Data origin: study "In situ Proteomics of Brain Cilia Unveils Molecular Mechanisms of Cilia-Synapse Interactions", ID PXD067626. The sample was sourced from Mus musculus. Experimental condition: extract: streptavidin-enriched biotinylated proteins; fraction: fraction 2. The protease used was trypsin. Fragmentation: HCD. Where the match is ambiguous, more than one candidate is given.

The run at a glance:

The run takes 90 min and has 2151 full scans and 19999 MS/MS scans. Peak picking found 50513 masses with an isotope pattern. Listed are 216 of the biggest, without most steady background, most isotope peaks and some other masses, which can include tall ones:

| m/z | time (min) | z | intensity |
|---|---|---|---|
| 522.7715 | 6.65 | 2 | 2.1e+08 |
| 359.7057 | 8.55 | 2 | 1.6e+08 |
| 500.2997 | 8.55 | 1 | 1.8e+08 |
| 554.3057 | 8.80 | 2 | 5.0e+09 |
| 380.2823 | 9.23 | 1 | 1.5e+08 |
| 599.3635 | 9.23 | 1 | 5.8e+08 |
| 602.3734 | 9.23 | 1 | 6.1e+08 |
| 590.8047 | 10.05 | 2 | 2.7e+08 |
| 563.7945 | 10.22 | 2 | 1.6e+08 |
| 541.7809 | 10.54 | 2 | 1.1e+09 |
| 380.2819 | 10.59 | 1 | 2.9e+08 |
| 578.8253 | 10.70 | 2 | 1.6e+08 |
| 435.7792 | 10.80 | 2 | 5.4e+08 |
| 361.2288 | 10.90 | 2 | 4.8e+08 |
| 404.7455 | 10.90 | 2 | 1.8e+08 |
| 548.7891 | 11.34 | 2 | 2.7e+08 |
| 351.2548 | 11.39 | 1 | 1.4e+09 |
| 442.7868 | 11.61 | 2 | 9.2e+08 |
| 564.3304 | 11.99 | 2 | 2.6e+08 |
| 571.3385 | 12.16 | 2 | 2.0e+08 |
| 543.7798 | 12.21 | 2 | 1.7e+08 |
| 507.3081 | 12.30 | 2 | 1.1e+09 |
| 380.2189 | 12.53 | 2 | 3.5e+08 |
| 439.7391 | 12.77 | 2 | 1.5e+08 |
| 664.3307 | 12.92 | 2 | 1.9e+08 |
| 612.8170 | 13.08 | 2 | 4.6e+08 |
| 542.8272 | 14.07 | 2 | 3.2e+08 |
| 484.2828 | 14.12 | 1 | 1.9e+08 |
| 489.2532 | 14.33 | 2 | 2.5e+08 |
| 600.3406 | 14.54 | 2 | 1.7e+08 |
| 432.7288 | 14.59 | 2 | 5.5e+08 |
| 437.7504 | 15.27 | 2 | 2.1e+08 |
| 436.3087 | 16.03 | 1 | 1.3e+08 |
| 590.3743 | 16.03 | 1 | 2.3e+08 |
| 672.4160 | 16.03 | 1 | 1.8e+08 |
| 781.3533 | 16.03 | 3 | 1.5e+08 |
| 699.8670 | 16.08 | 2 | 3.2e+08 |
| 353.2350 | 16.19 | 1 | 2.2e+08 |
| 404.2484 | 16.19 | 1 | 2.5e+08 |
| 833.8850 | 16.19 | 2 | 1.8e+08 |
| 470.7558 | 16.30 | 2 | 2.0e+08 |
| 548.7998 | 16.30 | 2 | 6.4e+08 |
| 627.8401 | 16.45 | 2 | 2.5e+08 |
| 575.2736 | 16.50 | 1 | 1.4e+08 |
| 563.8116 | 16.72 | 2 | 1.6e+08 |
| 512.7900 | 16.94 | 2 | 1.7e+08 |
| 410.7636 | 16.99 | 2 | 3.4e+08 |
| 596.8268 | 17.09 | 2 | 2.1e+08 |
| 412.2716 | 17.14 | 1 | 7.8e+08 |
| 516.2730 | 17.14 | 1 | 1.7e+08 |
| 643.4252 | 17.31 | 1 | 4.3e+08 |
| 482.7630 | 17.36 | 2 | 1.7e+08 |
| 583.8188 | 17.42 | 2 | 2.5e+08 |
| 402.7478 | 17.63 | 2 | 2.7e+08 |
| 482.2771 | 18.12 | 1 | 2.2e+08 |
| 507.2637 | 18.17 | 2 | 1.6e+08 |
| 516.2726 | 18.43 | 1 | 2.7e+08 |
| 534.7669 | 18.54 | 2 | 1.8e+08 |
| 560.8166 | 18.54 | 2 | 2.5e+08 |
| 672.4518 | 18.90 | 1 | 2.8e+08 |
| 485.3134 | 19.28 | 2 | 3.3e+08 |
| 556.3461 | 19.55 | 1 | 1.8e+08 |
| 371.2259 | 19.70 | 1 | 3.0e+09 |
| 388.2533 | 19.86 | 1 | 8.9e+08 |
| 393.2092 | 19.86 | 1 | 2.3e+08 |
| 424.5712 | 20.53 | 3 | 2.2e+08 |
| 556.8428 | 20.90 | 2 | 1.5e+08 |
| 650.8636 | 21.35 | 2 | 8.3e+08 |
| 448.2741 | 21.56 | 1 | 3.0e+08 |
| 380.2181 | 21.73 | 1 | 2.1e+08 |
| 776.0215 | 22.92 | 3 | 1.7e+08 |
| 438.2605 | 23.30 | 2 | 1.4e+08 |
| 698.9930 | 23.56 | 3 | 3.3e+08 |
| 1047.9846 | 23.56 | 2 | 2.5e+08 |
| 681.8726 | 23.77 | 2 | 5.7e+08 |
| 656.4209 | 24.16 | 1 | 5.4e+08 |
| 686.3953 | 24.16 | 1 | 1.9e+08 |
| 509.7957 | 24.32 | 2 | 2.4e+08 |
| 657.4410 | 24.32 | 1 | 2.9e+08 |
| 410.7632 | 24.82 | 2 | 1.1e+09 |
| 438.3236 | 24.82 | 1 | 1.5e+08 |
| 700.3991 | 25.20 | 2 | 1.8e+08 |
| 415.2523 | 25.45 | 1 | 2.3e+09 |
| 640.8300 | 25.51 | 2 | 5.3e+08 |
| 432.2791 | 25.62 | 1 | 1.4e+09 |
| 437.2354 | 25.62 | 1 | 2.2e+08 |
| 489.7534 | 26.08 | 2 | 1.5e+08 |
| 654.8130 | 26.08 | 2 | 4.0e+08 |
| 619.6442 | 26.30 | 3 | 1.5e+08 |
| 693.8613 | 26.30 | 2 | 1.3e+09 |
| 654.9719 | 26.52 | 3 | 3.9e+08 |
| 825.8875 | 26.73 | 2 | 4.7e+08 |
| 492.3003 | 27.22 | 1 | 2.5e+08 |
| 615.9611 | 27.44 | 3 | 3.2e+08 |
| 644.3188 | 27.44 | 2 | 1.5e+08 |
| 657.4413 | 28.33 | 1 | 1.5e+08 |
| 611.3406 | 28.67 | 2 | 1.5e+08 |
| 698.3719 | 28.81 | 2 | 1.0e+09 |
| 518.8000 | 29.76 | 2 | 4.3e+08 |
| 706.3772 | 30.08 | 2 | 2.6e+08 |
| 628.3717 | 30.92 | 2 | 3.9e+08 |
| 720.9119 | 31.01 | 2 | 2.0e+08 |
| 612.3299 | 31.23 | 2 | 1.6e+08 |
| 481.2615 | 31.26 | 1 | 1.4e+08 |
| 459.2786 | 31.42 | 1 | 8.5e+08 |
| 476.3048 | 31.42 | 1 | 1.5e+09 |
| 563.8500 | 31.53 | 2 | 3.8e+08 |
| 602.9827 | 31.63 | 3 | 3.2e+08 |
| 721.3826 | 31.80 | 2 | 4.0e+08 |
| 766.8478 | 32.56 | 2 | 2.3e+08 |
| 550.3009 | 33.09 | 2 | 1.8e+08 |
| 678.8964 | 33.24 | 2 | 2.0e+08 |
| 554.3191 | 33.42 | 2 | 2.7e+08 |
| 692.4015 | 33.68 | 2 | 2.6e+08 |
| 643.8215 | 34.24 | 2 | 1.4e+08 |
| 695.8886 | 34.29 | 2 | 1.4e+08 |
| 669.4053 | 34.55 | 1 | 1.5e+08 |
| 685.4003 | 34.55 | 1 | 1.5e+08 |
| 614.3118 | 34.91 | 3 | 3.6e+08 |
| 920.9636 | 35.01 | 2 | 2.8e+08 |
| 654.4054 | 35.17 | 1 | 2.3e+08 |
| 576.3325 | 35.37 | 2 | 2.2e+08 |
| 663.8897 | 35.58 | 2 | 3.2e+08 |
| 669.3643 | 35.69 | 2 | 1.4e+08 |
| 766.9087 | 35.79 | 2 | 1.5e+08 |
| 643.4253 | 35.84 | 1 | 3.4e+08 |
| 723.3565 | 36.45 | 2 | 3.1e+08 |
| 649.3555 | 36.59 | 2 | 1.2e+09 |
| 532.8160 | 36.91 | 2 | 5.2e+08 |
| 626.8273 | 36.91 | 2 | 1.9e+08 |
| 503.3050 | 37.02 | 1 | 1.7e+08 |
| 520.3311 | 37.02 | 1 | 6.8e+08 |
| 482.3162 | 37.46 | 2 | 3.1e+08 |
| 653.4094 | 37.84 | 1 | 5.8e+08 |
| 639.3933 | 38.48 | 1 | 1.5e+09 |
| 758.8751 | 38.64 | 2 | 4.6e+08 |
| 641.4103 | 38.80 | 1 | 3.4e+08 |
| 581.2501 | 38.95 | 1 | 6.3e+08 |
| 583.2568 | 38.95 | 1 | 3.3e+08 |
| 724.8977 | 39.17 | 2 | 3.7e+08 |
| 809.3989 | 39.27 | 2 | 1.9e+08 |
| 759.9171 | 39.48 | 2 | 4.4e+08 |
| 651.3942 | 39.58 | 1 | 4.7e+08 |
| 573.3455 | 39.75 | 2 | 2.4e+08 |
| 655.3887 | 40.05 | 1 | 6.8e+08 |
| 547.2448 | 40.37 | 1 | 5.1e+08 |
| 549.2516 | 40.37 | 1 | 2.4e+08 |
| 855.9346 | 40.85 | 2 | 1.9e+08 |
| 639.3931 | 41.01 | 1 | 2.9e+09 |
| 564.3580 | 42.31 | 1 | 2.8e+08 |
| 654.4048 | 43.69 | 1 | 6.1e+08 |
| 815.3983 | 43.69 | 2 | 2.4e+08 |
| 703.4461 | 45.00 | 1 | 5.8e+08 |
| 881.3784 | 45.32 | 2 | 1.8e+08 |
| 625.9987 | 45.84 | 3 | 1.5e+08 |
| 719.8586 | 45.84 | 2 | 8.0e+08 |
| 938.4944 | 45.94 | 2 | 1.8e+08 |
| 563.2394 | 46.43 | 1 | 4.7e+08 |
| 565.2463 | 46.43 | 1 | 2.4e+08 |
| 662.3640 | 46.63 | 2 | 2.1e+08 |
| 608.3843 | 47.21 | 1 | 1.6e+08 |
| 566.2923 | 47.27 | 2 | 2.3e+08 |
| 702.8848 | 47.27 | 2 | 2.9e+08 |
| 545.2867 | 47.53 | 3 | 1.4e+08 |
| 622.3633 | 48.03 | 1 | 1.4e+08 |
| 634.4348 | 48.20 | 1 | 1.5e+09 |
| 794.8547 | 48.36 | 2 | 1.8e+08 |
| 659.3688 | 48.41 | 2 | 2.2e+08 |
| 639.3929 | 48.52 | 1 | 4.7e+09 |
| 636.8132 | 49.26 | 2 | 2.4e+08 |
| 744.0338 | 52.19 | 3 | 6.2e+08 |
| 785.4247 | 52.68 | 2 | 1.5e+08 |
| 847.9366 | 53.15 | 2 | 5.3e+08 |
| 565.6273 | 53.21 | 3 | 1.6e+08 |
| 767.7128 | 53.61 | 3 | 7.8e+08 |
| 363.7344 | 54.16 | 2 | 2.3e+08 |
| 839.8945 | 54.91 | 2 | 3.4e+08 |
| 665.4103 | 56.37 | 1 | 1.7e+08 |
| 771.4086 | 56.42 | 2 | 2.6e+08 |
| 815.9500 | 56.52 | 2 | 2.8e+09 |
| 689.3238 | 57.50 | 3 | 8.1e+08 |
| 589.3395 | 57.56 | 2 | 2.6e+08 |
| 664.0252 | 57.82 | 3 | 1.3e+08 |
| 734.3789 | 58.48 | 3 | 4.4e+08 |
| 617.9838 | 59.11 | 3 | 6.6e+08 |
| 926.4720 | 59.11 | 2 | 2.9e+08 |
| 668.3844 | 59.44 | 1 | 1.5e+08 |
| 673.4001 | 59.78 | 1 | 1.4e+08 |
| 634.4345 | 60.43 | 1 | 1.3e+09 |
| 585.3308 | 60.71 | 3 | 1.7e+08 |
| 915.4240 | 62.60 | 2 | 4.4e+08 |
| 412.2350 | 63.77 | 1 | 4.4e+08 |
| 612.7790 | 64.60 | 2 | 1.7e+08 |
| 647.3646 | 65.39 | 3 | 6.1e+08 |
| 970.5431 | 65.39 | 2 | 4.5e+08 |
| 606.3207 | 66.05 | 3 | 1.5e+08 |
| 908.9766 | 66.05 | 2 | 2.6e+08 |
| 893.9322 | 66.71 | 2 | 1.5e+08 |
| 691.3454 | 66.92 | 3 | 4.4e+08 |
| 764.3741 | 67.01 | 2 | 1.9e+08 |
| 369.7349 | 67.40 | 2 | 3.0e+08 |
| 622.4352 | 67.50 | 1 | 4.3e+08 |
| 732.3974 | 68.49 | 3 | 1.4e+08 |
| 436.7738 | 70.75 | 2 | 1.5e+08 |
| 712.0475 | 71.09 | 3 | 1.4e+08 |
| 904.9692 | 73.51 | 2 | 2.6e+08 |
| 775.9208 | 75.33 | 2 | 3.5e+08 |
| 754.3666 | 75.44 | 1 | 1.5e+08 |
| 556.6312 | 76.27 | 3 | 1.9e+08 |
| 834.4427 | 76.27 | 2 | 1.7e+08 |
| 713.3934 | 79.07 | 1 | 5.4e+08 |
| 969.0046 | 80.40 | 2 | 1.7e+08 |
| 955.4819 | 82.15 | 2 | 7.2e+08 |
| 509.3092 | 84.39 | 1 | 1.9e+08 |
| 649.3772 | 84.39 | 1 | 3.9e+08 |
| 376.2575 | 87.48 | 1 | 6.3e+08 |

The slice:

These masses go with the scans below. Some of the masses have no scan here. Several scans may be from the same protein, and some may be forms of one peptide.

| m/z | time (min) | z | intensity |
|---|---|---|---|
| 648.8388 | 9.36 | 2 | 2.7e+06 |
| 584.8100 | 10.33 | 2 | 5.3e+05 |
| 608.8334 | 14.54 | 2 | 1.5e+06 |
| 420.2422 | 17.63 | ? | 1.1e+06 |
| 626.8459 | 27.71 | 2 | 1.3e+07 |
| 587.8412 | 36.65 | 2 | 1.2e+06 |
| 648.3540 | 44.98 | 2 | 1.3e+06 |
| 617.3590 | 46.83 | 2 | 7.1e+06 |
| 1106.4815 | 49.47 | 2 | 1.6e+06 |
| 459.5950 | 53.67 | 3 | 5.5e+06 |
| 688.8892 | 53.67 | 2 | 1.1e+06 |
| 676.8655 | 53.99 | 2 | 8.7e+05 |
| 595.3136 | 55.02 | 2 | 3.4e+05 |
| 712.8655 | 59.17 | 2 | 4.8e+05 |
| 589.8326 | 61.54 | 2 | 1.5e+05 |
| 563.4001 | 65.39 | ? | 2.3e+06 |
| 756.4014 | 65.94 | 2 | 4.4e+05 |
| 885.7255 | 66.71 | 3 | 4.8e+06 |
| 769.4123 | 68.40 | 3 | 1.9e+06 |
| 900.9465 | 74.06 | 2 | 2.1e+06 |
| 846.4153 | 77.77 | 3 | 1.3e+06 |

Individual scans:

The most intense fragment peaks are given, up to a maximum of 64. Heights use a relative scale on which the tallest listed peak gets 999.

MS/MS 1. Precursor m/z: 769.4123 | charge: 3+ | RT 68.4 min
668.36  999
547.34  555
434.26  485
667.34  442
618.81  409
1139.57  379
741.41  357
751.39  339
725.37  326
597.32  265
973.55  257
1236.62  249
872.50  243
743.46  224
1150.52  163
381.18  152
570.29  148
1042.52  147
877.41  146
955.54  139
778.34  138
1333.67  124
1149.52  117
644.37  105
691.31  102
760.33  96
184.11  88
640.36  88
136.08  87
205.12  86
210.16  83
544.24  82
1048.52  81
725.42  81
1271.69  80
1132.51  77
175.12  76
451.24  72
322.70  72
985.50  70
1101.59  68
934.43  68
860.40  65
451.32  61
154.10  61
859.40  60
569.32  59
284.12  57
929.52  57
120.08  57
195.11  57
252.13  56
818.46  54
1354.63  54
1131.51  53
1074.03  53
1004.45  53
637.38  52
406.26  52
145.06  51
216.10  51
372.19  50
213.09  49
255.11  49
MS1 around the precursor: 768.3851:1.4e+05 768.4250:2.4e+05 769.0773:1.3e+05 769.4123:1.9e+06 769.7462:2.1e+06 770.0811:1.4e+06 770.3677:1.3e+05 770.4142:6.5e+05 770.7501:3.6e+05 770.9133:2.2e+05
Candidate: (tmtpro)-ELPVETPPPGPEDSLATPR
P(correct): 99%
Protein: Protein adenylyltransferase SelO, mitochondrial (Selenoo, Q9DBC0)
What each peak is: 175.12 -> y1 | 644.37 -> y6 | 985.50 -> y9 | 1042.52 -> y10 | 1139.57 -> y11 | 570.29 -> y11++ | 1236.62 -> y12 | 618.81 -> y12++ | 1333.67 -> y13 | 667.34 -> y13++ | 434.26 -> b1 | 547.34 -> b2 | 743.46 -> b4 | 872.50 -> b5 | 973.55 -> b6 | 955.54 -> b6-H2O | 406.26 -> a1 | 195.11 -> PP internal | 252.13 -> PPG internal | 284.12 -> GPE internal | 381.18 -> PGPE internal

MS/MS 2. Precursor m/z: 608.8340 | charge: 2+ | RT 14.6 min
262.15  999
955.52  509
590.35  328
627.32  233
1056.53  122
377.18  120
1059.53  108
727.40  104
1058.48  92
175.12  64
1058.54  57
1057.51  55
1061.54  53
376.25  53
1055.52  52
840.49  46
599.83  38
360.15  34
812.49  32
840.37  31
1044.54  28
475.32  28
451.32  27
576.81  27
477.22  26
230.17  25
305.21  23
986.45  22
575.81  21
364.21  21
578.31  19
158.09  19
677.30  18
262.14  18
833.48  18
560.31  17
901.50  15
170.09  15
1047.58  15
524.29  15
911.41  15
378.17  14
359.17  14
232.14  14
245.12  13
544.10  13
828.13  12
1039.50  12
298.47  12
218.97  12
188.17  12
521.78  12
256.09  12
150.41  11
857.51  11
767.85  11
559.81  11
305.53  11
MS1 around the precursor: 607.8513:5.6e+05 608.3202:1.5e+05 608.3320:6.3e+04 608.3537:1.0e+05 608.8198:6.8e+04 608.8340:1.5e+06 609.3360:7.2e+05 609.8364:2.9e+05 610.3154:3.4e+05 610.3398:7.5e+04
Candidate: (tmtpro)-AVDHIN(deam)SR
P(correct): 99%
Protein: Gamma-enolase (Eno2, P17183)
What each peak is: 175.12 -> y1 | 262.15 -> y2 | 377.18 -> y3 | 627.32 -> y5 | 376.25 -> b1 | 475.32 -> b2 | 590.35 -> b3 | 727.40 -> b4 | 364.21 -> b4++ | 840.49 -> b5 | 955.52 -> b6 | 521.78 -> b7++ | 158.09 -> y1-NH3 | 245.12 -> y2-NH3 | 359.17 -> y3-H2O | 360.15 -> y3-NH3 | 812.49 -> a5 | 599.83 -> parent-H2O++ | 305.21 -> intact tag

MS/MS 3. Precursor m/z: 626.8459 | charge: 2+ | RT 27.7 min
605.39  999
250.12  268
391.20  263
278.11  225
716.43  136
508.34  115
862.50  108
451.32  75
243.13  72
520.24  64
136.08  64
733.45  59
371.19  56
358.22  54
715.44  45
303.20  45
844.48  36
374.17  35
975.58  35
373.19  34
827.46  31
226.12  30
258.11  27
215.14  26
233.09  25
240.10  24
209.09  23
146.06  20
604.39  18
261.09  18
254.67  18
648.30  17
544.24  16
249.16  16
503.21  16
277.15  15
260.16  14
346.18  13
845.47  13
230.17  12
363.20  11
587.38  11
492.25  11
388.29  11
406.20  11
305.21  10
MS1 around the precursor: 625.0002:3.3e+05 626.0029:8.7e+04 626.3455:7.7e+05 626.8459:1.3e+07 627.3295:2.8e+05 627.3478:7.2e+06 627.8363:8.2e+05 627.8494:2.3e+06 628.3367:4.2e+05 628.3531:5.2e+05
Candidate: NYLEQPGK(tmtpro)
P(correct): 99%
Protein: Sarcoplasmic/endoplasmic reticulum calcium ATPase 2 (Atp2a2, O55143)
What each peak is: 451.32 -> y1 | 508.34 -> y2 | 605.39 -> y3 | 733.45 -> y4 | 862.50 -> y5 | 975.58 -> y6 | 278.11 -> b2 | 391.20 -> b3 | 520.24 -> b4 | 648.30 -> b5 | 587.38 -> y3-H2O | 715.44 -> y4-H2O | 716.43 -> y4-NH3 | 844.48 -> y5-H2O | 845.47 -> y5-NH3 | 261.09 -> b2-NH3 | 373.19 -> b3-H2O | 374.17 -> b3-NH3 | 503.21 -> b4-NH3 | 250.12 -> a2 | 363.20 -> a3 | 492.25 -> a4 | 215.14 -> LE-CO internal | 226.12 -> QP internal | 240.10 -> EQ-H2O internal | 243.13 -> LE internal | 249.16 -> YL-CO internal | 258.11 -> EQ internal | 277.15 -> YL internal | 371.19 -> LEQ internal | 406.20 -> YLE internal | 136.08 -> Imm-Y | 305.21 -> intact tag

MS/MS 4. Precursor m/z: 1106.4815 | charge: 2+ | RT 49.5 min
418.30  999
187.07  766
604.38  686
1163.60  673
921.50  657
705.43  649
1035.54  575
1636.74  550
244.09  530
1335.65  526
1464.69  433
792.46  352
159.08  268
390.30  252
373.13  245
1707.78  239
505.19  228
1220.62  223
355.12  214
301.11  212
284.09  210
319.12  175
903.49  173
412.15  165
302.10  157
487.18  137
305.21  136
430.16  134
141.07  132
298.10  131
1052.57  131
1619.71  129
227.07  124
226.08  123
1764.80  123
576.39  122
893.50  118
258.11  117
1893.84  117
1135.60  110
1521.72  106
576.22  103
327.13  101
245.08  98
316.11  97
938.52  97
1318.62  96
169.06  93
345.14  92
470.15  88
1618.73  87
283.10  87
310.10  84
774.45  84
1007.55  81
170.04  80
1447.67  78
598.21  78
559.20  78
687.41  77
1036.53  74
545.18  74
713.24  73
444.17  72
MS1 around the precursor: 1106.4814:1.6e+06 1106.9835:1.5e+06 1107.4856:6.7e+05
Candidate: (tmtpro)-LWTSENQGDEGDAGEGEN
P(correct): 99%
Protein: 14-3-3 protein beta/alpha (Ywhab, Q9CQV8)
What each peak is: 319.12 -> y3 | 505.19 -> y5 | 576.22 -> y6 | 418.30 -> b1 | 604.38 -> b2 | 705.43 -> b3 | 792.46 -> b4 | 921.50 -> b5 | 1035.54 -> b6 | 1163.60 -> b7 | 1220.62 -> b8 | 1335.65 -> b9 | 1464.69 -> b10 | 1521.72 -> b11 | 1636.74 -> b12 | 1707.78 -> b13 | 1764.80 -> b14 | 1893.84 -> b15 | 244.09 -> y2-H2O | 245.08 -> y2-NH3 | 301.11 -> y3-H2O | 302.10 -> y3-NH3 | 430.16 -> y4-H2O | 487.18 -> y5-H2O | 559.20 -> y6-NH3 | 687.41 -> b3-H2O | 774.45 -> b4-H2O | 903.49 -> b5-H2O | 1318.62 -> b9-NH3 | 1447.67 -> b10-NH3 | 1618.73 -> b12-H2O | 1619.71 -> b12-NH3 | 390.30 -> a1 | 576.39 -> a2 | 893.50 -> a5 | 1007.55 -> a6 | 1135.60 -> a7 | 159.08 -> EG-CO internal | 169.06 -> EG-H2O internal | 187.07 -> EG internal | 258.11 -> AGE internal | 298.10 -> EGE-H2O internal | 316.11 -> EGE internal | 373.13 -> EGDA internal | 305.21 -> intact tag

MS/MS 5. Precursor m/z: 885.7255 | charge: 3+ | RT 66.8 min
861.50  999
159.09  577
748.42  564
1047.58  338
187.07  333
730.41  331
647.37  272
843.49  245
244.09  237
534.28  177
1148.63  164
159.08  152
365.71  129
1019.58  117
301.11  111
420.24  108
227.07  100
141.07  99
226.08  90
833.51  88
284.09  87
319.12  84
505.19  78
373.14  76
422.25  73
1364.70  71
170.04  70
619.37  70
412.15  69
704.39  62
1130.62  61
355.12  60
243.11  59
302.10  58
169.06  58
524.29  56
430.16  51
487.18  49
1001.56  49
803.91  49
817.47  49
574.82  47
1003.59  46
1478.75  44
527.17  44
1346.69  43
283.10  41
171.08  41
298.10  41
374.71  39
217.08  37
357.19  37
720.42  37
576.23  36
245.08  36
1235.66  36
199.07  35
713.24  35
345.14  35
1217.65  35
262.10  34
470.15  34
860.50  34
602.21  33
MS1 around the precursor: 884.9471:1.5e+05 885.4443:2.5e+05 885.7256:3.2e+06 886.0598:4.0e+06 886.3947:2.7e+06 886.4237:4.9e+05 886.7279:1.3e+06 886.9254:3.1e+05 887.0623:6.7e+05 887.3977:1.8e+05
Compared with scan 4, this peptide measures about 443.21 Da heavier. Shared peaks include scan 4's y3, y5 and y6. Shifted by that mass: scan 4's b1 to 861.50 (b5 here), b2 to 1047.58 (b6 here), b3 to 1148.63 (b7 here), b4 to 1235.66 (b8 here), b5 to 1364.70 (b9 here).
Candidate: (tmtpro)-DNLTLWTSENQGDEGDAGEGEN
P(correct): 99%
Protein: 14-3-3 protein beta/alpha (Ywhab, Q9CQV8)
What each peak is: 262.10 -> y2 | 319.12 -> y3 | 505.19 -> y5 | 576.23 -> y6 | 420.24 -> b1 | 534.28 -> b2 | 647.37 -> b3 | 748.42 -> b4 | 861.50 -> b5 | 1047.58 -> b6 | 1148.63 -> b7 | 1235.66 -> b8 | 1364.70 -> b9 | 1478.75 -> b10 | 244.09 -> y2-H2O | 245.08 -> y2-NH3 | 301.11 -> y3-H2O | 302.10 -> y3-NH3 | 430.16 -> y4-H2O | 487.18 -> y5-H2O | 730.41 -> b4-H2O | 843.49 -> b5-H2O | 1130.62 -> b7-H2O | 1217.65 -> b8-H2O | 1346.69 -> b9-H2O | 619.37 -> a3 | 720.42 -> a4 | 833.51 -> a5 | 1019.58 -> a6 | 159.08 -> EG-CO internal | 169.06 -> EG-H2O internal | 187.07 -> EG internal | 199.07 -> SE-H2O internal | 217.08 -> SE internal | 243.11 -> NQ internal | 373.14 -> EGDA internal | 159.09 -> Imm-W

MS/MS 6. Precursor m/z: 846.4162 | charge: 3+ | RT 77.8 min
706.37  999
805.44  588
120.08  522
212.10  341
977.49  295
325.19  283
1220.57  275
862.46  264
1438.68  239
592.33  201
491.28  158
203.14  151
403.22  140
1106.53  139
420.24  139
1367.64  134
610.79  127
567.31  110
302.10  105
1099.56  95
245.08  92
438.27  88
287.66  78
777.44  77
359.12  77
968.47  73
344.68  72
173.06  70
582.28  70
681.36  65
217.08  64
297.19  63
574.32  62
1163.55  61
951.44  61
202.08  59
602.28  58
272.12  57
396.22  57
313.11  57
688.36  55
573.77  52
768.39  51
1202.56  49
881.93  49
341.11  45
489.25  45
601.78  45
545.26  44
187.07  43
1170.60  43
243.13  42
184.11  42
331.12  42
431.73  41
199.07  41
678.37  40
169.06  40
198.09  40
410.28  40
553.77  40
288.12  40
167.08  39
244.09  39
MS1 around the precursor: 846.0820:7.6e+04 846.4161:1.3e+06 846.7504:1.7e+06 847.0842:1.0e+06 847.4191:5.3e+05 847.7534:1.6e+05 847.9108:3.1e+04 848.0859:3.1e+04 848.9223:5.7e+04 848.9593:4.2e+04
Candidate: (tmtpro)-DATNVGDEGGFAPNILENSEAL
P(correct): 99%
Protein: Gamma-enolase (Eno2, P17183)
What each peak is: 203.14 -> y2 | 1099.56 -> y10 | 1170.60 -> y11 | 420.24 -> b1 | 491.28 -> b2 | 592.33 -> b3 | 706.37 -> b4 | 805.44 -> b5 | 862.46 -> b6 | 977.49 -> b7 | 1106.53 -> b8 | 1163.55 -> b9 | 1220.57 -> b10 | 1367.64 -> b11 | 1438.68 -> b12 | 574.32 -> b3-H2O | 688.36 -> b4-H2O | 1202.56 -> b10-H2O | 678.37 -> a4 | 777.44 -> a5 | 169.06 -> EG-H2O internal | 173.06 -> GD internal | 184.11 -> PN-CO internal | 187.07 -> EG internal | 199.07 -> SE-H2O internal | 202.08 -> NS internal | 212.10 -> PN internal | 217.08 -> SE internal | 243.13 -> LE internal | 244.09 -> EN internal | 245.08 -> DE internal | 272.12 -> VGD internal | 288.12 -> SEA internal | 302.10 -> GDE internal | 313.11 -> ENS-H2O internal | 325.19 -> PNI internal | 331.12 -> ENS internal | 359.12 -> GDEG internal | 396.22 -> APNI internal | 438.27 -> PNIL internal | 567.31 -> PNILE internal | 681.36 -> PNILEN internal | 120.08 -> Imm-F

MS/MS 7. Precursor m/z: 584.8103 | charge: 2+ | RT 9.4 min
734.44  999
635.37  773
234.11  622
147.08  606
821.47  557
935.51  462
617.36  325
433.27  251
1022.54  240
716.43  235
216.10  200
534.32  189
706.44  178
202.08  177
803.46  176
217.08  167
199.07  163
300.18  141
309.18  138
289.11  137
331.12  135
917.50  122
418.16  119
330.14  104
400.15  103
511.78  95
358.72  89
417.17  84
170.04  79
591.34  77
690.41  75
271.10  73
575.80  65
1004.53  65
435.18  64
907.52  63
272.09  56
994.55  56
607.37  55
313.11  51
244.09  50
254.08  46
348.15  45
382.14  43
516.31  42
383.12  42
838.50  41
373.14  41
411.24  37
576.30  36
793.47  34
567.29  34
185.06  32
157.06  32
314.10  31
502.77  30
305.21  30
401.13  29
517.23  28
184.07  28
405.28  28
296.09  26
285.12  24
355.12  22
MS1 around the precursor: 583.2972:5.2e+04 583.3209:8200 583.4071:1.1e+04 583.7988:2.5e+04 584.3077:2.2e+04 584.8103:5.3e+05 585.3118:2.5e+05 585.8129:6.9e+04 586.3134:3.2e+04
Candidate: (tmtpro)-QTTVSNSQ
P(correct): 99%
Protein: 14-3-3 protein beta/alpha (Ywhab, Q9CQV8)
What each peak is: 147.08 -> y1 | 234.11 -> y2 | 348.15 -> y3 | 435.18 -> y4 | 433.27 -> b1 | 534.32 -> b2 | 635.37 -> b3 | 734.44 -> b4 | 821.47 -> b5 | 935.51 -> b6 | 1022.54 -> b7 | 216.10 -> y2-H2O | 217.08 -> y2-NH3 | 330.14 -> y3-H2O | 331.12 -> y3-NH3 | 417.17 -> y4-H2O | 418.16 -> y4-NH3 | 517.23 -> y5-NH3 | 516.31 -> b2-H2O | 617.36 -> b3-H2O | 716.43 -> b4-H2O | 803.46 -> b5-H2O | 917.50 -> b6-H2O | 1004.53 -> b7-H2O | 405.28 -> a1 | 607.37 -> a3 | 706.44 -> a4 | 793.47 -> a5 | 907.52 -> a6 | 994.55 -> a7 | 575.80 -> parent-H2O++ | 576.30 -> parent-NH3++ | 184.07 -> SN-H2O internal | 202.08 -> SN internal | 271.10 -> SNS-H2O internal | 289.11 -> SNS internal | 305.21 -> intact tag

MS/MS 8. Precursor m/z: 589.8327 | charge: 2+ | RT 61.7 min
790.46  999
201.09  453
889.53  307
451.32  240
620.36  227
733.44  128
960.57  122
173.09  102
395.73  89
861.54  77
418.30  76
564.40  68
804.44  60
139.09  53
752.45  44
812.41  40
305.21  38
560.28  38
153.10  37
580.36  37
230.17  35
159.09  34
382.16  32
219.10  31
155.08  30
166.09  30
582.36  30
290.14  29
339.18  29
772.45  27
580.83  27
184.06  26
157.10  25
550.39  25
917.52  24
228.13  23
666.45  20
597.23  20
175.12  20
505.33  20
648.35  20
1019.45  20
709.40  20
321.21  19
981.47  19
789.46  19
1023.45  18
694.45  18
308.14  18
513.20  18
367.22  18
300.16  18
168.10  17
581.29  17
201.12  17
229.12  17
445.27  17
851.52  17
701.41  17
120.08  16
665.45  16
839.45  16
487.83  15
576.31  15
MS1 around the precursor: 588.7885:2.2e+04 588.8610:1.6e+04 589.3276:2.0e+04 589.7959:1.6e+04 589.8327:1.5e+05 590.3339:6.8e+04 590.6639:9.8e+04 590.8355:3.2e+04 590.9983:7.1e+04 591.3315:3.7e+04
Candidate: (tmtpro)-ISDLGVAEA
P(correct): 99%
Protein: Serine/threonine-protein kinase STK11 (Stk11, Q9WTK7)
What each peak is: 219.10 -> y2 | 290.14 -> y3 | 418.30 -> b1 | 505.33 -> b2 | 620.36 -> b3 | 733.44 -> b4 | 790.46 -> b5 | 889.53 -> b6 | 960.57 -> b7 | 201.09 -> y2-H2O | 772.45 -> b5-H2O | 861.54 -> a6 | 580.83 -> parent-H2O++ | 157.10 -> GV internal | 201.12 -> DL-CO internal | 228.13 -> GVA internal | 229.12 -> DL internal | 300.16 -> VAE internal | 305.21 -> intact tag

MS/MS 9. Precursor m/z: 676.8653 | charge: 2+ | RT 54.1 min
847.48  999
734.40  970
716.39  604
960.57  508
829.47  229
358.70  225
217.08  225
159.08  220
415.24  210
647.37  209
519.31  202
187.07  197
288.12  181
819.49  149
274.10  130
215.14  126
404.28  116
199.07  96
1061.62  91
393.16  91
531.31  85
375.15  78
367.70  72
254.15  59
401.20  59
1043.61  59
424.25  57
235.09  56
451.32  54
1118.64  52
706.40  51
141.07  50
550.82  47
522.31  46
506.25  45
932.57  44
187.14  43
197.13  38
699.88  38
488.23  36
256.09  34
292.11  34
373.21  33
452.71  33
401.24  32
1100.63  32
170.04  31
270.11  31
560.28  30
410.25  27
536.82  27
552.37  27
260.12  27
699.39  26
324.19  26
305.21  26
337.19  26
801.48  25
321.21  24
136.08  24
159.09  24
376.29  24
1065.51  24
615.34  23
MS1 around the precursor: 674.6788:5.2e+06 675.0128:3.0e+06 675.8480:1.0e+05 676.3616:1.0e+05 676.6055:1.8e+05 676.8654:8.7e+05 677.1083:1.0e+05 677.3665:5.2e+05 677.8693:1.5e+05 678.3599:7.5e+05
Candidate: (tmtpro)-VDQSILTGES
P(correct): 99%
Protein: Sarcoplasmic/endoplasmic reticulum calcium ATPase 2 (Atp2a2, O55143) (or a close relative)
What each peak is: 235.09 -> y2 | 292.11 -> y3 | 393.16 -> y4 | 506.25 -> y5 | 404.28 -> b1 | 519.31 -> b2 | 647.37 -> b3 | 734.40 -> b4 | 847.48 -> b5 | 960.57 -> b6 | 1061.62 -> b7 | 1118.64 -> b8 | 217.08 -> y2-H2O | 274.10 -> y3-H2O | 375.15 -> y4-H2O | 488.23 -> y5-H2O | 716.39 -> b4-H2O | 829.47 -> b5-H2O | 1043.61 -> b7-H2O | 1100.63 -> b8-H2O | 376.29 -> a1 | 706.40 -> a4 | 819.49 -> a5 | 932.57 -> a6 | 141.07 -> TG-H2O internal | 159.08 -> TG internal | 187.07 -> GE internal | 187.14 -> LT-CO internal | 197.13 -> LT-H2O internal | 215.14 -> LT internal | 270.11 -> TGE-H2O internal | 288.12 -> TGE internal | 401.20 -> LTGE internal | 305.21 -> intact tag

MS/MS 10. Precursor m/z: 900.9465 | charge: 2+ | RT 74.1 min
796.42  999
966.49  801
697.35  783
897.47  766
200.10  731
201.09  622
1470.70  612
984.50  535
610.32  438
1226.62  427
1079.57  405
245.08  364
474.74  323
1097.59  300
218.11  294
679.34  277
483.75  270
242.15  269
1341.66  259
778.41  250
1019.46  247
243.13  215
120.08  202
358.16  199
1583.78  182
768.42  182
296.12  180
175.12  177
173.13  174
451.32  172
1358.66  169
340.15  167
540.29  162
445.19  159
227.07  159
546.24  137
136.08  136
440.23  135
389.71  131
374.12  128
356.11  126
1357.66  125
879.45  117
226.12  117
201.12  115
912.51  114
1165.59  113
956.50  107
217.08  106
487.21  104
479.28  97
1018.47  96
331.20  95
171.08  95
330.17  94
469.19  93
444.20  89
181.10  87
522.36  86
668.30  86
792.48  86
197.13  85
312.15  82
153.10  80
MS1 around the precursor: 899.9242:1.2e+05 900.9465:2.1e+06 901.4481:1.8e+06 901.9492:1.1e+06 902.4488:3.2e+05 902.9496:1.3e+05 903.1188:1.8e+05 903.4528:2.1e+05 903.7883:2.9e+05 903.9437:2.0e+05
Candidate: (tmtpro)-SSMSVTSLEDELQA
P(correct): 99%
Protein: Sideroflexin-1 (Sfxn1, Q99JR1)
What each peak is: 218.11 -> y2 | 331.20 -> y3 | 479.28 -> b2 | 610.32 -> b3 | 697.35 -> b4 | 796.42 -> b5 | 897.47 -> b6 | 984.50 -> b7 | 1097.59 -> b8 | 1226.62 -> b9 | 1341.66 -> b10 | 1470.70 -> b11 | 1583.78 -> b12 | 200.10 -> y2-H2O | 201.09 -> y2-NH3 | 679.34 -> b4-H2O | 778.41 -> b5-H2O | 879.45 -> b6-H2O | 966.49 -> b7-H2O | 1079.57 -> b8-H2O | 768.42 -> a5 | 956.50 -> a7 | 173.13 -> VT-CO internal | 201.12 -> VT internal | 217.08 -> ED-CO internal | 227.07 -> ED-H2O internal | 242.15 -> LQ internal | 243.13 -> LE internal | 245.08 -> ED internal | 312.15 -> SLE-H2O internal | 330.17 -> SLE internal | 340.15 -> LED-H2O internal | 356.11 -> EDE-H2O internal | 358.16 -> LED internal | 374.12 -> EDE internal | 445.19 -> SLED internal | 487.21 -> LEDE internal

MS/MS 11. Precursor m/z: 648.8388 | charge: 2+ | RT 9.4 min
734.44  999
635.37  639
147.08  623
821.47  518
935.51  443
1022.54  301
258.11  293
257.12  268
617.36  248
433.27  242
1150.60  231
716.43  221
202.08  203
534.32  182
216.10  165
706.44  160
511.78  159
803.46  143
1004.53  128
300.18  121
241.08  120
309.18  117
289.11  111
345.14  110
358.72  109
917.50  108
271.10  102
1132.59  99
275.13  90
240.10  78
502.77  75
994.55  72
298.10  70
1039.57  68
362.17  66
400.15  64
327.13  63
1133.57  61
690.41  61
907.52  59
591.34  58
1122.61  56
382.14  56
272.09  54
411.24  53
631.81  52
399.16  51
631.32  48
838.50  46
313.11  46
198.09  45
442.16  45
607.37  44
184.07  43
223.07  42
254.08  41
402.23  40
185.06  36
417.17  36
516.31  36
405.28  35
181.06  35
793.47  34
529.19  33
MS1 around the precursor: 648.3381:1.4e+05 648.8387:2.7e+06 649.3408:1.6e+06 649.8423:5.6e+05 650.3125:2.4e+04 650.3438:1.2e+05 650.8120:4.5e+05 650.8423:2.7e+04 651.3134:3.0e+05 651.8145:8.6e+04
Compared with scan 7, the neutral mass is about 128.06 Da heavier. The peaks in common include that scan's b1, b2, b3, b4, b5, b6, b7 and y1. Shifted by that mass: scan 7's y2 to 362.17 (y3 here).
Candidate: (tmtpro)-QTTVSNSQQ
P(correct): 99%
Protein: 14-3-3 protein beta/alpha (Ywhab, Q9CQV8)
What each peak is: 147.08 -> y1 | 275.13 -> y2 | 362.17 -> y3 | 433.27 -> b1 | 534.32 -> b2 | 635.37 -> b3 | 734.44 -> b4 | 821.47 -> b5 | 935.51 -> b6 | 1022.54 -> b7 | 1150.60 -> b8 | 257.12 -> y2-H2O | 258.11 -> y2-NH3 | 345.14 -> y3-NH3 | 516.31 -> b2-H2O | 617.36 -> b3-H2O | 716.43 -> b4-H2O | 803.46 -> b5-H2O | 917.50 -> b6-H2O | 1004.53 -> b7-H2O | 1132.59 -> b8-H2O | 1133.57 -> b8-NH3 | 405.28 -> a1 | 607.37 -> a3 | 706.44 -> a4 | 793.47 -> a5 | 907.52 -> a6 | 994.55 -> a7 | 1122.61 -> a8 | 184.07 -> SN-H2O internal | 198.09 -> SQ-H2O internal | 202.08 -> SN internal | 216.10 -> SQ internal | 271.10 -> SNS-H2O internal | 289.11 -> SNS internal | 417.17 -> SNSQ internal

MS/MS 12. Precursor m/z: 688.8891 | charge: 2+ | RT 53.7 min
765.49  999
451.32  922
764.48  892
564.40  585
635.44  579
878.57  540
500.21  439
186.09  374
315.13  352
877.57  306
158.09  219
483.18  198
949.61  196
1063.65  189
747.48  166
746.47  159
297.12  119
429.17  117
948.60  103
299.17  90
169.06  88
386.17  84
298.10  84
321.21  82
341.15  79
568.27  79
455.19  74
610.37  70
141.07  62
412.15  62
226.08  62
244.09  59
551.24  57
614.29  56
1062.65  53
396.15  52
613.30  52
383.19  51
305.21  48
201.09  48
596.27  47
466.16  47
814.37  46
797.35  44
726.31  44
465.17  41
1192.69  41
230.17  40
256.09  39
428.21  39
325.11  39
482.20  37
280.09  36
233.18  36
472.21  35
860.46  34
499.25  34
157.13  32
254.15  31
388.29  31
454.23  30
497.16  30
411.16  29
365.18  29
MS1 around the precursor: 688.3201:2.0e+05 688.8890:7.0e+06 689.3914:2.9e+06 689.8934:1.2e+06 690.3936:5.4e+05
Candidate: NAENAIEALK(tmtpro)
P(correct): 99%
Protein: Sarcoplasmic/endoplasmic reticulum calcium ATPase 2 (Atp2a2, O55143) (or a close relative)
What each peak is: 451.32 -> y1 | 564.40 -> y2 | 635.44 -> y3 | 764.48 -> y4 | 877.57 -> y5 | 948.60 -> y6 | 1062.65 -> y7 | 186.09 -> b2 | 315.13 -> b3 | 429.17 -> b4 | 500.21 -> b5 | 613.30 -> b6 | 746.47 -> y4-H2O | 169.06 -> b2-NH3 | 297.12 -> b3-H2O | 298.10 -> b3-NH3 | 411.16 -> b4-H2O | 412.15 -> b4-NH3 | 482.20 -> b5-H2O | 483.18 -> b5-NH3 | 596.27 -> b6-NH3 | 158.09 -> a2 | 472.21 -> a5 | 201.09 -> AE internal | 226.08 -> EN-H2O internal | 244.09 -> EN internal | 299.17 -> NAI internal | 386.17 -> AENA internal | 428.21 -> ENAI internal | 305.21 -> intact tag

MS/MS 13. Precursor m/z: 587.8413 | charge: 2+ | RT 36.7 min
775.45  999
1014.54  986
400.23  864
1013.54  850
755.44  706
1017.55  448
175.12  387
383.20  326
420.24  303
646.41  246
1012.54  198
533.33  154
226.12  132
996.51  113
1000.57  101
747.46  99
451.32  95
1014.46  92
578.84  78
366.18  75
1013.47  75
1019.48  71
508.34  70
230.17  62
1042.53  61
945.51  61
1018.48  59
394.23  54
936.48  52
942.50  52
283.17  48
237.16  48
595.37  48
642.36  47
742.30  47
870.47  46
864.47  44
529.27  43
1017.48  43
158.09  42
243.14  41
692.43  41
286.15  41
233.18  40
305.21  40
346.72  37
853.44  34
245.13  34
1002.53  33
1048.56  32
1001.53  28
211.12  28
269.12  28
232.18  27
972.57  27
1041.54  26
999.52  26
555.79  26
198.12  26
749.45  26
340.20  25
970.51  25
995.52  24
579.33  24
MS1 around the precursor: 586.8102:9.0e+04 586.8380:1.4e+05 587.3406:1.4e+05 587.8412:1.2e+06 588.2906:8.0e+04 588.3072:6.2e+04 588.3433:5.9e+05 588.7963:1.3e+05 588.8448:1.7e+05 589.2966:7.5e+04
Candidate: (tmtpro)-DILEPQR
P(correct): 98%
Protein: Neurobeachin (Nbea, Q9EPN1)
What each peak is: 175.12 -> y1 | 400.23 -> y3 | 529.27 -> y4 | 642.36 -> y5 | 755.44 -> y6 | 420.24 -> b1 | 533.33 -> b2 | 646.41 -> b3 | 775.45 -> b4 | 1000.57 -> b6 | 158.09 -> y1-NH3 | 286.15 -> y2-NH3 | 383.20 -> y3-NH3 | 747.46 -> a4 | 972.57 -> a6 | 578.84 -> parent-H2O++ | 579.33 -> parent-NH3++ | 198.12 -> PQ-CO internal | 226.12 -> PQ internal | 305.21 -> intact tag

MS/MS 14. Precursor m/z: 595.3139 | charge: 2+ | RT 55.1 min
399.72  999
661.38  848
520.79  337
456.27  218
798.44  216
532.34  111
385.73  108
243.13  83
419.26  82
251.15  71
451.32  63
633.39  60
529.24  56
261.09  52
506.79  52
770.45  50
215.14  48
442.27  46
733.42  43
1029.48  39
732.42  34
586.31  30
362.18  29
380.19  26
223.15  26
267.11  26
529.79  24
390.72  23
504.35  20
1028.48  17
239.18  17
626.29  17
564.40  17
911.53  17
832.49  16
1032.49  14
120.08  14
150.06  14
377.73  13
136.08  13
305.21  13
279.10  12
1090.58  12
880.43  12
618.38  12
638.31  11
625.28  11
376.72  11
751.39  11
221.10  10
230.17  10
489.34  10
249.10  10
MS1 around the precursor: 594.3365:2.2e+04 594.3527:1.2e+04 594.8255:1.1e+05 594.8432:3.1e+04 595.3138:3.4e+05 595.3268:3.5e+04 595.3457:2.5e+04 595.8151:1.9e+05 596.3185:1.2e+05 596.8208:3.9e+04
Candidate: (tmtpro)-NLEHLEM
P(correct): 98%
Protein: F-box only protein 38 (Fbxo38, Q8BMI0)
What each peak is: 150.06 -> y1 | 279.10 -> y2 | 529.24 -> y4 | 419.26 -> b1 | 532.34 -> b2 | 661.38 -> b3 | 798.44 -> b4 | 399.72 -> b4++ | 911.53 -> b5 | 456.27 -> b5++ | 520.79 -> b6++ | 261.09 -> y2-H2O | 390.72 -> b4-H2O++ | 504.35 -> a2 | 633.39 -> a3 | 770.45 -> a4 | 586.31 -> parent-H2O++ | 215.14 -> LE-CO internal | 223.15 -> HL-CO internal | 243.13 -> LE internal | 249.10 -> EH-H2O internal | 251.15 -> HL internal | 267.11 -> EH internal | 362.18 -> LEH-H2O internal | 380.19 -> LEH internal | 305.21 -> intact tag

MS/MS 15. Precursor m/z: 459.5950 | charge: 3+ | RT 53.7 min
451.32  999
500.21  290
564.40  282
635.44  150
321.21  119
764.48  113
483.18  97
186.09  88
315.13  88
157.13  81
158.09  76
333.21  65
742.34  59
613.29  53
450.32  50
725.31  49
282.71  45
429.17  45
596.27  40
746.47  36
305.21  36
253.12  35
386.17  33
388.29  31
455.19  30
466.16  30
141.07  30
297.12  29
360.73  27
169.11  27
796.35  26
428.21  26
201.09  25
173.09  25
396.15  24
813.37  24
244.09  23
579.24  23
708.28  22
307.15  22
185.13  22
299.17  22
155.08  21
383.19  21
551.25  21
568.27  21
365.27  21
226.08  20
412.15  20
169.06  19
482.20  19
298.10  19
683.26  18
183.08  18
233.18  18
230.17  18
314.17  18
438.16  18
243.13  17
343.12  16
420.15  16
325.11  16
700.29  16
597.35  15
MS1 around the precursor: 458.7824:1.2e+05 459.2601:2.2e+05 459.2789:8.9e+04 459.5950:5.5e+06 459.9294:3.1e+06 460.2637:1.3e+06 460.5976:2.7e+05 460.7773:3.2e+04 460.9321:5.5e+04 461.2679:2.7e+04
Same neutral mass as scan 12, at another charge and at about the same time. Recurring here: that scan's b3, b4, b5, b6, y1, y2, y3 and y4.
Candidate: NAENAIEALK(tmtpro)
P(correct): 99%
Protein: Sarcoplasmic/endoplasmic reticulum calcium ATPase 2 (Atp2a2, O55143) (or a close relative)
What each peak is: 451.32 -> y1 | 564.40 -> y2 | 282.71 -> y2++ | 635.44 -> y3 | 764.48 -> y4 | 186.09 -> b2 | 315.13 -> b3 | 429.17 -> b4 | 500.21 -> b5 | 613.29 -> b6 | 742.34 -> b7 | 813.37 -> b8 | 746.47 -> y4-H2O | 169.06 -> b2-NH3 | 297.12 -> b3-H2O | 298.10 -> b3-NH3 | 412.15 -> b4-NH3 | 482.20 -> b5-H2O | 483.18 -> b5-NH3 | 596.27 -> b6-NH3 | 725.31 -> b7-NH3 | 796.35 -> b8-NH3 | 158.09 -> a2 | 157.13 -> AI-CO internal | 173.09 -> AE-CO internal | 183.08 -> AE-H2O internal | 185.13 -> AI internal | 201.09 -> AE internal | 226.08 -> EN-H2O internal | 243.13 -> IE internal | 244.09 -> EN internal | 299.17 -> NAI internal | 314.17 -> AIE internal | 386.17 -> AENA internal | 428.21 -> ENAI internal | 305.21 -> intact tag

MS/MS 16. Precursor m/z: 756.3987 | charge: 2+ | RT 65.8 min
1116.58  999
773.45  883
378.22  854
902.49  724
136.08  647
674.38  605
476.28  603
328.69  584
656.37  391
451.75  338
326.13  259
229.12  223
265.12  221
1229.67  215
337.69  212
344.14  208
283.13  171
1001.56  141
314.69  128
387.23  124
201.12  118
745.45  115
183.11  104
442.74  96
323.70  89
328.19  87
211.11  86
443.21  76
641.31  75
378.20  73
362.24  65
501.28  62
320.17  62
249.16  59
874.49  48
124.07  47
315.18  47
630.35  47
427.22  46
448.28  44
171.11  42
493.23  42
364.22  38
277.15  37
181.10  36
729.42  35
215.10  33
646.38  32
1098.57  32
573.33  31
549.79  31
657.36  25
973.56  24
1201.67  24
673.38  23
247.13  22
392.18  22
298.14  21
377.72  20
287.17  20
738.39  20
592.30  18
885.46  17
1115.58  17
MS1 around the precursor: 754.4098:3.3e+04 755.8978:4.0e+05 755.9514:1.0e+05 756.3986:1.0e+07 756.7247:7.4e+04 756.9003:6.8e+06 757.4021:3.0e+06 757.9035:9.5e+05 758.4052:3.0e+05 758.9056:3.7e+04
Candidate: (tmtpro)-GNPTVEVDLYT
P(correct): 99%
Protein: Gamma-enolase (Eno2, P17183) (or a close relative)
What each peak is: 283.13 -> y2 | 362.24 -> b1 | 476.28 -> b2 | 573.33 -> b3 | 674.38 -> b4 | 773.45 -> b5 | 902.49 -> b6 | 1001.56 -> b7 | 1116.58 -> b8 | 1229.67 -> b9 | 265.12 -> y2-H2O | 378.20 -> y3-H2O | 493.23 -> y4-H2O | 592.30 -> y5-H2O | 656.37 -> b4-H2O | 885.46 -> b6-NH3 | 1098.57 -> b8-H2O | 448.28 -> a2 | 646.38 -> a4 | 745.45 -> a5 | 874.49 -> a6 | 973.56 -> a7 | 1201.67 -> a9 | 183.11 -> TV-H2O internal | 201.12 -> TV internal | 211.11 -> VE-H2O internal | 215.10 -> VD internal | 229.12 -> VE internal | 249.16 -> LY-CO internal | 277.15 -> LY internal | 326.13 -> EVD-H2O internal | 328.19 -> VEV internal | 344.14 -> EVD internal | 392.18 -> DLY internal | 427.22 -> PTVE internal | 443.21 -> VEVD internal | 641.31 -> PTVEVD internal | 136.08 -> Imm-Y

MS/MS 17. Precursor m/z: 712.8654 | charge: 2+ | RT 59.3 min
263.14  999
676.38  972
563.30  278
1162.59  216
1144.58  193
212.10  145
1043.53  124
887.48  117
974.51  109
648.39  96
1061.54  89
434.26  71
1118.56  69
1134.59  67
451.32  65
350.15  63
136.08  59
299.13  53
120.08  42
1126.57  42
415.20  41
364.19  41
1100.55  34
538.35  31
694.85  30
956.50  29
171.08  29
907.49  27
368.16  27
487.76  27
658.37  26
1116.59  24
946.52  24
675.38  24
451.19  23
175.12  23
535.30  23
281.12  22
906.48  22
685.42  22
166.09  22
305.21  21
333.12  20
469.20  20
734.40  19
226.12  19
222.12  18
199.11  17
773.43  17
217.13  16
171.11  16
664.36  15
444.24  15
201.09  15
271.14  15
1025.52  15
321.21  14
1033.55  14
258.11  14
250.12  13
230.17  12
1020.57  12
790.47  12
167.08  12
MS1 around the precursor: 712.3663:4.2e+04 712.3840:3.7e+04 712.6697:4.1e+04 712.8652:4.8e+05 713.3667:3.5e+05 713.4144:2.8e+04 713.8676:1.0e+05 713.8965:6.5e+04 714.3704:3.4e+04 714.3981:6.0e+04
Candidate: (tmtpro)-EELPNSSTPF
P(correct): 99%
Protein: Neurobeachin (Nbea, Q9EPN1)
What each peak is: 166.09 -> y1 | 263.14 -> y2 | 364.19 -> y3 | 434.26 -> b1 | 563.30 -> b2 | 676.38 -> b3 | 773.43 -> b4 | 887.48 -> b5 | 974.51 -> b6 | 1061.54 -> b7 | 1162.59 -> b8 | 658.37 -> b3-H2O | 956.50 -> b6-H2O | 1043.53 -> b7-H2O | 1144.58 -> b8-H2O | 535.30 -> a2 | 648.39 -> a3 | 946.52 -> a6 | 1033.55 -> a7 | 1134.59 -> a8 | 171.11 -> TP-CO internal | 199.11 -> TP internal | 212.10 -> PN internal | 281.12 -> PNS-H2O internal | 299.13 -> PNS internal | 120.08 -> Imm-F | 305.21 -> intact tag

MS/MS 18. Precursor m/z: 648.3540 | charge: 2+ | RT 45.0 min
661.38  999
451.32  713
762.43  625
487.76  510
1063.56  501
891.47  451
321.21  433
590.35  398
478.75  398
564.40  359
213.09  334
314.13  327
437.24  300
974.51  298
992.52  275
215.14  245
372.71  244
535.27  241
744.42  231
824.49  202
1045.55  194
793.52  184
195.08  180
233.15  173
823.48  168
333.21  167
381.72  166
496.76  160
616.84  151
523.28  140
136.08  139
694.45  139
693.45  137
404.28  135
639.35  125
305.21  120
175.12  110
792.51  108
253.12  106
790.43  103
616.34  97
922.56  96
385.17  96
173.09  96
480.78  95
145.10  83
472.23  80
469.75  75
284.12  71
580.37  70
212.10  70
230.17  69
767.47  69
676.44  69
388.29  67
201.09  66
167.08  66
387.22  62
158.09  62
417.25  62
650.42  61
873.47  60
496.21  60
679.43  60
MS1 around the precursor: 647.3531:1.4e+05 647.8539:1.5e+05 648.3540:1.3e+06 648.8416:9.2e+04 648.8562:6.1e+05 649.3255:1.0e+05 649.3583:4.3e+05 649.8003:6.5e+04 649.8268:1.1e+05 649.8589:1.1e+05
Candidate: (tmtpro)-VGEATETALT
P(correct): 99%
Protein: Sarcoplasmic/endoplasmic reticulum calcium ATPase 2 (Atp2a2, O55143) (or a close relative)
What each peak is: 233.15 -> y2 | 404.28 -> b1 | 590.35 -> b3 | 661.38 -> b4 | 762.43 -> b5 | 891.47 -> b6 | 992.52 -> b7 | 1063.56 -> b8 | 215.14 -> y2-H2O | 387.22 -> y4-H2O | 744.42 -> b5-H2O | 873.47 -> b6-H2O | 974.51 -> b7-H2O | 1045.55 -> b8-H2O | 639.35 -> parent-H2O++ | 305.21 -> intact tag

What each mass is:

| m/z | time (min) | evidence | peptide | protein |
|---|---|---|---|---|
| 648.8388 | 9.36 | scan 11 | (tmtpro)-QTTVSNSQQ | Ywhab |
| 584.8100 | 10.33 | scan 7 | (tmtpro)-QTTVSNSQ | Ywhab |
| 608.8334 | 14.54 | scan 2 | (tmtpro)-AVDHIN(deam)SR | Eno2 |
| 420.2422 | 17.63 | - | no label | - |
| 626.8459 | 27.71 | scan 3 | NYLEQPGK(tmtpro) | Atp2a2 |
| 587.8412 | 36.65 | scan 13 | (tmtpro)-DILEPQR | Nbea |
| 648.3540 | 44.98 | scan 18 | (tmtpro)-VGEATETALT | Atp2a2 (or a close relative) |
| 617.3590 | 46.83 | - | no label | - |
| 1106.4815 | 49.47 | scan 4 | (tmtpro)-LWTSENQGDEGDAGEGEN | Ywhab |
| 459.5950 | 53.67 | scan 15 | NAENAIEALK(tmtpro) | Atp2a2 (or a close relative) |
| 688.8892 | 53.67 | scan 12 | NAENAIEALK(tmtpro) | Atp2a2 (or a close relative) |
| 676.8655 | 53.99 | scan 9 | (tmtpro)-VDQSILTGES | Atp2a2 (or a close relative) |
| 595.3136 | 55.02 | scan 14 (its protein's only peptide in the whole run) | (tmtpro)-NLEHLEM | Fbxo38 (rests on one peptide) |
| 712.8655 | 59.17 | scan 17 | (tmtpro)-EELPNSSTPF | Nbea |
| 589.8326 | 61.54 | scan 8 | (tmtpro)-ISDLGVAEA | Stk11 |
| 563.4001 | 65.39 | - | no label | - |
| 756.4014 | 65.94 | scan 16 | (tmtpro)-GNPTVEVDLYT | Eno2 (or a close relative) |
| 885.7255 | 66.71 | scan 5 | (tmtpro)-DNLTLWTSENQGDEGDAGEGEN | Ywhab |
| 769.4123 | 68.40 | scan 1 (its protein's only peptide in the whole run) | (tmtpro)-ELPVETPPPGPEDSLATPR | Selenoo (rests on one peptide) |
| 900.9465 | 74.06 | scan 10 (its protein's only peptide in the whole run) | (tmtpro)-SSMSVTSLEDELQA | Sfxn1 (rests on one peptide) |
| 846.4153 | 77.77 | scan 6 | (tmtpro)-DATNVGDEGGFAPNILENSEAL | Eno2 |

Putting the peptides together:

- Scans 2, 6 and 16: 3 peptides of Gamma-enolase (Eno2, P17183). These scans cover residues 16-26, 65-72 and 203-224 of its 434 residues. 1 of the peptides could also come from a close relative.
- Scans 3, 9, 12, 15 and 18: 4 peptides of Sarcoplasmic/endoplasmic reticulum calcium ATPase 2 (Atp2a2, O55143). These scans cover residues 111-120, 175-184, 437-446 and 989-996 of its 1044 residues. 3 of the peptides could also come from a close relative.
- Scans 4, 5, 7 and 11: 4 peptides of 14-3-3 protein beta/alpha (Ywhab, Q9CQV8). These scans cover residues 141-149 and 225-246 of its 246 residues.
- Scans 13 and 17: 2 peptides of Neurobeachin (Nbea, Q9EPN1). These scans cover residues 1127-1136 and 1571-1577 of its 2936 residues.